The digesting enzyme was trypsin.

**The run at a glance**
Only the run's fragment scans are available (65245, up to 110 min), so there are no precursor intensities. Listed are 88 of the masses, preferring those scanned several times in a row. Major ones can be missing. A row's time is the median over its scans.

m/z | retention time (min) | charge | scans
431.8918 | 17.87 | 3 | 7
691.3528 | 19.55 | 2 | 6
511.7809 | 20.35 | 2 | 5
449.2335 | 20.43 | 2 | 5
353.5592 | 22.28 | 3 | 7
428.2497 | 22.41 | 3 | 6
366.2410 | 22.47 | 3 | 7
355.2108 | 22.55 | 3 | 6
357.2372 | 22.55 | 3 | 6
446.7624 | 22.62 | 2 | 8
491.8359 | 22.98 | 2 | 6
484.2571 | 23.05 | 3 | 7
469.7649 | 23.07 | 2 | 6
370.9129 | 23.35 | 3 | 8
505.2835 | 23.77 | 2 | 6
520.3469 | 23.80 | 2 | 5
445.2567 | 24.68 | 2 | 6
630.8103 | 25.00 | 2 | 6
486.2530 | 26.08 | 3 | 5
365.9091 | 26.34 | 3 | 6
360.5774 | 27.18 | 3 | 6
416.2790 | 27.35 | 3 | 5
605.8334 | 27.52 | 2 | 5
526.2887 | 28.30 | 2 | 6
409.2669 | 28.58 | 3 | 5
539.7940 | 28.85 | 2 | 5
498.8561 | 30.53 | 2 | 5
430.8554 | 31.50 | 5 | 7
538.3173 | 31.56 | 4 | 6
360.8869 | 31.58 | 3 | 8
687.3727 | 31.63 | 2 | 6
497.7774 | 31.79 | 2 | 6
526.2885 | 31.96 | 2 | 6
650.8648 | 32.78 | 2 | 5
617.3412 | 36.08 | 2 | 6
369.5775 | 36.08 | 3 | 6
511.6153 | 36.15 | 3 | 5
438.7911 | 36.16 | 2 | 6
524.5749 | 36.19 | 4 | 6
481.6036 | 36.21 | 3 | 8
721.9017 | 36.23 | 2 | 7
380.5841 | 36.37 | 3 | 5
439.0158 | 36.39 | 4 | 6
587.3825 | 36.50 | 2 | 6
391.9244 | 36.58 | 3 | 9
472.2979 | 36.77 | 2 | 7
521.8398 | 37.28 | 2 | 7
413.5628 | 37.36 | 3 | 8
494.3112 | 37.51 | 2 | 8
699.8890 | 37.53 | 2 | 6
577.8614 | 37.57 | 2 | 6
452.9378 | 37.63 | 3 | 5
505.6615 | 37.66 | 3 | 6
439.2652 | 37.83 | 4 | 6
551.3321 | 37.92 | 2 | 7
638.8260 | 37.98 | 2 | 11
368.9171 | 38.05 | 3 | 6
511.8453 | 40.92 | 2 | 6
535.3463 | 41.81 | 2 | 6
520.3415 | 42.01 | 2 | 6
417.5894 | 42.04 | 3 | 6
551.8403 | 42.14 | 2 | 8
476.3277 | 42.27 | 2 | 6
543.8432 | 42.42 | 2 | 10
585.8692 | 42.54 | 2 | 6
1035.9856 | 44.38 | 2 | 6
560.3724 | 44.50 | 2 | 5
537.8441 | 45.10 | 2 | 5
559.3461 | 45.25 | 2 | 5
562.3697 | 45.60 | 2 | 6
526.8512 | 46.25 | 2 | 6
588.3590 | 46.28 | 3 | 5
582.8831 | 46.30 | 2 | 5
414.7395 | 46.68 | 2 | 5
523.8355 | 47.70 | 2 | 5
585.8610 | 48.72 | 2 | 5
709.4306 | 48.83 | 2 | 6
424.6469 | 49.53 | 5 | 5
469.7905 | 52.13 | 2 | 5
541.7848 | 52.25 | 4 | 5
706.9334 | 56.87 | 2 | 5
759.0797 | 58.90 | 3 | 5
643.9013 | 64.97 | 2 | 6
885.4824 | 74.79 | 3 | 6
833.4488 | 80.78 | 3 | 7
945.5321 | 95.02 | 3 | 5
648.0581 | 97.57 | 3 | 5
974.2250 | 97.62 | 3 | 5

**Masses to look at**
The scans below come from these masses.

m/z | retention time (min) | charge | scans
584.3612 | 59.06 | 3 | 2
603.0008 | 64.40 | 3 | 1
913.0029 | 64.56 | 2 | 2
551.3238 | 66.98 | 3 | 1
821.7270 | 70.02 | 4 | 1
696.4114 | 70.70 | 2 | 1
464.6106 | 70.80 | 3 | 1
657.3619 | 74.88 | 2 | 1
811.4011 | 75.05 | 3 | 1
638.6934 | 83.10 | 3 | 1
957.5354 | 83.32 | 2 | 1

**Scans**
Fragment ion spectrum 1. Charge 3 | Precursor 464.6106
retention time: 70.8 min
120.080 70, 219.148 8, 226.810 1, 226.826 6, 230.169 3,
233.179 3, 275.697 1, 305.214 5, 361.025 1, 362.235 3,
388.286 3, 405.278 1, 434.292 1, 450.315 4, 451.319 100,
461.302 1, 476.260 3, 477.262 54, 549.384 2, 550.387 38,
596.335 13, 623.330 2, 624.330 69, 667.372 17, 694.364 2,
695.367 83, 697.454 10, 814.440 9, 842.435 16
Candidate: [TMTpro]-GDFAFVK[TMTpro] (confidence 99%)
Fragment matches: y1 at 451.319, y2 at 550.387, y2++ at 275.697, y3 at 697.454, b1 at 362.235, b2 at 477.262, b3 at 624.330, b4 at 695.367, b5 at 842.435, y1-NH3 at 434.292, a3 at 596.335, a4 at 667.372, a5 at 814.440, Imm-F at 120.080, cleaved tag at 305.214

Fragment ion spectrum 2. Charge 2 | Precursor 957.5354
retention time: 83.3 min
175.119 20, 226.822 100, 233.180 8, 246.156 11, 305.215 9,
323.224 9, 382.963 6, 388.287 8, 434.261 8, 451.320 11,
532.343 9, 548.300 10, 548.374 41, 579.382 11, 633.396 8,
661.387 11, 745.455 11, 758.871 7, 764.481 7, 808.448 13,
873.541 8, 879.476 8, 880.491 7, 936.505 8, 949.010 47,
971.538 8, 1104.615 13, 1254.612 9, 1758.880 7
Candidate: [TMTpro]-ENIFAGMGELPK[TMTpro] (confidence 99%)
Fragment matches: y1 at 451.320, y2 at 548.374, b1 at 434.261, b2 at 548.300, b3 at 661.387, b4 at 808.448, b5 at 879.476, b6 at 936.505, a3 at 633.396, parent-NH3++ at 949.010, cleaved tag at 305.215

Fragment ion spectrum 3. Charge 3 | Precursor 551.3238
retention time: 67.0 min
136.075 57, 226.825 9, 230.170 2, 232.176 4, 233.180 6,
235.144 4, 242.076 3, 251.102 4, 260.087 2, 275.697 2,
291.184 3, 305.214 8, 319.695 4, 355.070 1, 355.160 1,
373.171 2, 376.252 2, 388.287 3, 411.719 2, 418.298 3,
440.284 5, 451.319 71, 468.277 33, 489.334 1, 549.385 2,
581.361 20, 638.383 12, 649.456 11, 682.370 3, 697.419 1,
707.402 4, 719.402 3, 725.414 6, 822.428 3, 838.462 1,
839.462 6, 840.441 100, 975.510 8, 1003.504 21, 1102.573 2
Candidate: [TMTpro]-YLGSDYVVK[TMTpro] (confidence 99%)
Fragment matches: y1 at 451.319, y2++ at 275.697, y3 at 649.456, b1 at 468.277, b2 at 581.361, b3 at 638.383, b4 at 725.414, b5 at 840.441, b6 at 1003.504, b7 at 1102.573, b4-H2O at 707.402, b5-H2O at 822.428, a1 at 440.284, a4 at 697.419, a6 at 975.510, internal GSD-H2O at 242.076, internal GSD at 260.087, internal LGSD at 373.171, Imm-Y at 136.075, cleaved tag at 305.214

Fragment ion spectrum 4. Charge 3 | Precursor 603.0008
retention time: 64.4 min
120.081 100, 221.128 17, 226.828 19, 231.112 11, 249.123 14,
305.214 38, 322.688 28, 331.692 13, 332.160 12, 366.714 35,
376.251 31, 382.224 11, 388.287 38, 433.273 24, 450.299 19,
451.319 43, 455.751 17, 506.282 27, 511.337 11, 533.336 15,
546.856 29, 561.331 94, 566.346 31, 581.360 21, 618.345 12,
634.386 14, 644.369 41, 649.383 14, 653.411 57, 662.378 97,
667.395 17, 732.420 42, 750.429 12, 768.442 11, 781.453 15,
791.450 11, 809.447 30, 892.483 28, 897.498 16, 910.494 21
Candidate: [TMTpro]-AGQTFTFT[Dehydrated]TDK[TMTpro] (confidence 60%) / [TMTpro]-AGQTFTFTT[Dehydrated]DK[TMTpro] (confidence 20%)
Fragment matches, assuming the first: y1 at 451.319, y2 at 566.346, y3 at 667.395, y4 at 750.429, y5 at 897.498, b1 at 376.251, b2 at 433.273, b3 at 561.331, b4 at 662.378, b5 at 809.447, b6 at 910.494, y3-H2O at 649.383, y4-H2O at 732.420, y4-H2O++ at 366.714, b4-H2O at 644.369, b6-H2O at 892.483, a3 at 533.336, a4 at 634.386, a5 at 781.453, internal TF-CO at 221.128, internal FT[Dehydrated] at 231.112, internal TF at 249.123, internal TFT[Dehydrated] at 332.160, Imm-F at 120.081, cleaved tag at 305.214

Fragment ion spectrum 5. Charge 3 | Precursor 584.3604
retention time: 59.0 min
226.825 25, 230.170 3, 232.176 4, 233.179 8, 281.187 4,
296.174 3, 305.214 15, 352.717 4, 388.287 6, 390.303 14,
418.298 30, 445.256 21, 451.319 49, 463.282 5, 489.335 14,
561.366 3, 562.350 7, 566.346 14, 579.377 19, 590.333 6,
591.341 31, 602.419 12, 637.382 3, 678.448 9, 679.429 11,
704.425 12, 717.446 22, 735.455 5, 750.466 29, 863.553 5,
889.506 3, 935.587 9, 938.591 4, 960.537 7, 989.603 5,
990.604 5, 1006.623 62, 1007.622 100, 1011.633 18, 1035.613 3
Candidate: [TMTpro]-SAQLQGALVQK[TMTpro] (confidence 99%)
Fragment matches: y1 at 451.319, y2 at 579.377, y3 at 678.448, b2 at 463.282, b3 at 591.341, b4 at 704.425, b6 at 889.506, b7 at 960.537, y2-H2O at 561.366, y2-NH3 at 562.350, cleaved tag at 305.214

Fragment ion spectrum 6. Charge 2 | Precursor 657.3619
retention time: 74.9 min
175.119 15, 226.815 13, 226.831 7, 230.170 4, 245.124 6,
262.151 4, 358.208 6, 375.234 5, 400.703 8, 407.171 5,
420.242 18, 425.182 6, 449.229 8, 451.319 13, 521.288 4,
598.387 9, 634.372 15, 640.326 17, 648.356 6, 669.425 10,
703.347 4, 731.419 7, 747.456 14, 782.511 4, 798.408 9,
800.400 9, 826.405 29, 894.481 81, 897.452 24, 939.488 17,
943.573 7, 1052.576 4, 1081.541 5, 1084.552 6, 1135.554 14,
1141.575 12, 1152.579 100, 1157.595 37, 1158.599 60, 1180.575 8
Candidate: [TMTpro]-DYGWILSR (confidence 99%)
Fragment matches: y1 at 175.119, y2 at 262.151, y3 at 375.234, y6 at 731.419, y7 at 894.481, b1 at 420.242, b3 at 640.326, b4 at 826.405, b5 at 939.488, b6 at 1052.576, y2-NH3 at 245.124, y3-NH3 at 358.208, a4 at 798.408, parent-H2O++ at 648.356, internal YGW at 407.171
Probable co-eluting peptide: [TMTpro]-ESILLTIPPGSQAGQR (3+), giving b2 at 521.288, b3 at 634.372, y7 at 703.347, b4 at 747.456, y8 at 800.400, y9 at 897.452

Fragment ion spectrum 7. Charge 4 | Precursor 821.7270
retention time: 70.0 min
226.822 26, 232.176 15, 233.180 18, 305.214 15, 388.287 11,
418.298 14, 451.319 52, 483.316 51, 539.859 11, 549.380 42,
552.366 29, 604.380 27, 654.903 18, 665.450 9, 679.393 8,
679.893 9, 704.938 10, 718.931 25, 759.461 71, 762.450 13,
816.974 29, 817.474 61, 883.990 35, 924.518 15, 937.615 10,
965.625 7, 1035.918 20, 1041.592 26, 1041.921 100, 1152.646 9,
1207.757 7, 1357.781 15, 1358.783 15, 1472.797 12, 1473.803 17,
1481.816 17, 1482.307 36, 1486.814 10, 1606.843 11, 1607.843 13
Candidate: [TMTpro]-LK[TMTpro]DLETQSQDGTFDK[TMTpro]LTK[TMTpro] (confidence 99%)
Fragment matches: y1 at 451.319, y2 at 552.366, y3 at 665.450, y4++ at 549.380, y8++ at 759.461, y9++ at 816.974, y11++ at 924.518, b1 at 418.298, b3 at 965.625, b3++ at 483.316, b4++ at 539.859, b5 at 1207.757, b5++ at 604.380, b6++ at 654.903, b7++ at 718.931, b8++ at 762.450, b10++ at 883.990, parent-NH3++++ at 817.474, cleaved tag at 305.214

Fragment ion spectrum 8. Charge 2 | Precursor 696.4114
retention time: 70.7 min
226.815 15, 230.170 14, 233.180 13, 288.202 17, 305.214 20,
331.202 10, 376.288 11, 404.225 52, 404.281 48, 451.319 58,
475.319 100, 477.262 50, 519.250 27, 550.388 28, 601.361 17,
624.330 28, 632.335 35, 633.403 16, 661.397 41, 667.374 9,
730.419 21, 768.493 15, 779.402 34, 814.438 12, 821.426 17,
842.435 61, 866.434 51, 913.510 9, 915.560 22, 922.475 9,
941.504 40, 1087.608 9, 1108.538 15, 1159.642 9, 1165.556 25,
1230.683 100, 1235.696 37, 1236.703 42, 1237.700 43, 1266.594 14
Same neutral mass as scan 1, at another charge and at about the same time. The peaks in common include scan 1's b2, b3, b5, y1 and y2.
Candidate: [TMTpro]-GDFAFVK[TMTpro] (confidence 98%)
Fragment matches: y1 at 451.319, y2 at 550.388, y4 at 768.493, y5 at 915.560, b2 at 477.262, b3 at 624.330, b5 at 842.435, b6 at 941.504, a5 at 814.438, a6 at 913.510, cleaved tag at 305.214
Probable co-eluting peptide: [TMTpro]-VAWC[Carbamidomethyl]TGGGQSFIDSAAR (3+), giving y4 at 404.225, b2 at 475.319, y5 at 519.250, y6 at 632.335, b3 at 661.397, y7 at 779.402, b4 at 821.426, y8 at 866.434, b5 at 922.475, y11 at 1108.538, y12 at 1165.556

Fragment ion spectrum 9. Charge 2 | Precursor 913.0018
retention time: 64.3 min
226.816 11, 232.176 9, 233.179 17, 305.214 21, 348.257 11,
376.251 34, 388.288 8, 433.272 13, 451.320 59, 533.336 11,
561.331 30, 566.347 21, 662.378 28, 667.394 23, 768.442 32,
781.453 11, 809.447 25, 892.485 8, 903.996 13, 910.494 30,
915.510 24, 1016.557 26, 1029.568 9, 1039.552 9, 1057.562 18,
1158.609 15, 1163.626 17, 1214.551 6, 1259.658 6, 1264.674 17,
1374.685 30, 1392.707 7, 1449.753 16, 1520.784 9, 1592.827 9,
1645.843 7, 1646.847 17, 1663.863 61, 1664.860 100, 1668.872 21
Candidate: [TMTpro]-AGQTFTFTTDK[TMTpro] (confidence 99%)
Fragment matches: y1 at 451.320, y2 at 566.347, y3 at 667.394, y4 at 768.442, y5 at 915.510, y6 at 1016.557, y7 at 1163.626, y8 at 1264.674, y10 at 1449.753, b1 at 376.251, b2 at 433.272, b3 at 561.331, b4 at 662.378, b5 at 809.447, b6 at 910.494, b7 at 1057.562, b8 at 1158.609, b9 at 1259.658, b10 at 1374.685, b6-H2O at 892.485, b7-H2O at 1039.552, a1 at 348.257, a3 at 533.336, a5 at 781.453, a7 at 1029.568, parent-H2O++ at 903.996, cleaved tag at 305.214

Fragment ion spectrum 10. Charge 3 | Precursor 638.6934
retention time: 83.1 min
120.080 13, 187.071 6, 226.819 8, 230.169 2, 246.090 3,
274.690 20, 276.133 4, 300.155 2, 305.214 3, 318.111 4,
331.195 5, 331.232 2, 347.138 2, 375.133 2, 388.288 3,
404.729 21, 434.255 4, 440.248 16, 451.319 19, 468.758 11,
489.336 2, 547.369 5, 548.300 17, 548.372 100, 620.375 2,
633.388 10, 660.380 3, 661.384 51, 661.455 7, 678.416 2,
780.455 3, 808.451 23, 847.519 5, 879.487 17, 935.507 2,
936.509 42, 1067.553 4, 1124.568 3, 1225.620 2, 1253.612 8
Same neutral mass as scan 2, in a different charge state and at about the same time. Recurring here: scan 2's b1, b2, b3, b4, b5, b6, y1 and y2.
Candidate: [TMTpro]-ENIFAGMGELPK[TMTpro] (confidence 99%)
Fragment matches: y1 at 451.319, y2 at 548.372, y2++ at 274.690, y3 at 661.455, y3++ at 331.232, y5 at 847.519, b1 at 434.255, b2 at 548.300, b3 at 661.384, b4 at 808.451, b5 at 879.487, b6 at 936.509, b7 at 1067.553, b8 at 1124.568, b9 at 1253.612, a3 at 633.388, a4 at 780.455, a9 at 1225.620, internal GE at 187.071, internal GMG at 246.090, internal FAG at 276.133, internal GEL at 300.155, internal MGE at 318.111, internal GMGE at 375.133, Imm-F at 120.080, cleaved tag at 305.214

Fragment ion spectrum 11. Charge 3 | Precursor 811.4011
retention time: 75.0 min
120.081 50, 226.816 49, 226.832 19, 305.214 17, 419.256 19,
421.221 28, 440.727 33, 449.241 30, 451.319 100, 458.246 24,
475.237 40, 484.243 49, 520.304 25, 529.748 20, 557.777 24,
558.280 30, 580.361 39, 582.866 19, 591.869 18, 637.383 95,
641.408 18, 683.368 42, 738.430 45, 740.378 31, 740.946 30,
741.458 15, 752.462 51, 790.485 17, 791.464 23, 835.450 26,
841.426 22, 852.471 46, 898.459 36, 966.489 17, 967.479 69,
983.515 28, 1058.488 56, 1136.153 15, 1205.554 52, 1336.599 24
Candidate: [TMTpro]-NTYGTGC[Carbamidomethyl]FMLMNTGEK[TMTpro] (confidence 99%)
Fragment matches: y1 at 451.319, y2 at 580.361, y3 at 637.383, y4 at 738.430, y5 at 852.471, y6 at 983.515, b1 at 419.256, b2 at 520.304, b3 at 683.368, b6 at 898.459, b7 at 1058.488, b8 at 1205.554, b9 at 1336.599, y5-NH3 at 835.450, y6-NH3 at 966.489, Imm-F at 120.081, cleaved tag at 305.214

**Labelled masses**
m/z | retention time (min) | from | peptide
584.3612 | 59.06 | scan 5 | [TMTpro]-SAQLQGALVQK[TMTpro]
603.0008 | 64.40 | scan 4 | [TMTpro]-AGQTFTFT[Dehydrated]TDK[TMTpro] (uncertain)
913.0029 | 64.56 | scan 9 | [TMTpro]-AGQTFTFTTDK[TMTpro]
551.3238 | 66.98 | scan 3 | [TMTpro]-YLGSDYVVK[TMTpro]
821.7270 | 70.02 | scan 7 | [TMTpro]-LK[TMTpro]DLETQSQDGTFDK[TMTpro]LTK[TMTpro]
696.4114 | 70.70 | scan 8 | [TMTpro]-GDFAFVK[TMTpro]
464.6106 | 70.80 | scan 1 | [TMTpro]-GDFAFVK[TMTpro]
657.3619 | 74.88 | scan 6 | [TMTpro]-DYGWILSR
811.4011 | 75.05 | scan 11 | [TMTpro]-NTYGTGC[Carbamidomethyl]FMLMNTGEK[TMTpro]
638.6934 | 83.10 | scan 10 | [TMTpro]-ENIFAGMGELPK[TMTpro]
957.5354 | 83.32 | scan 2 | [TMTpro]-ENIFAGMGELPK[TMTpro]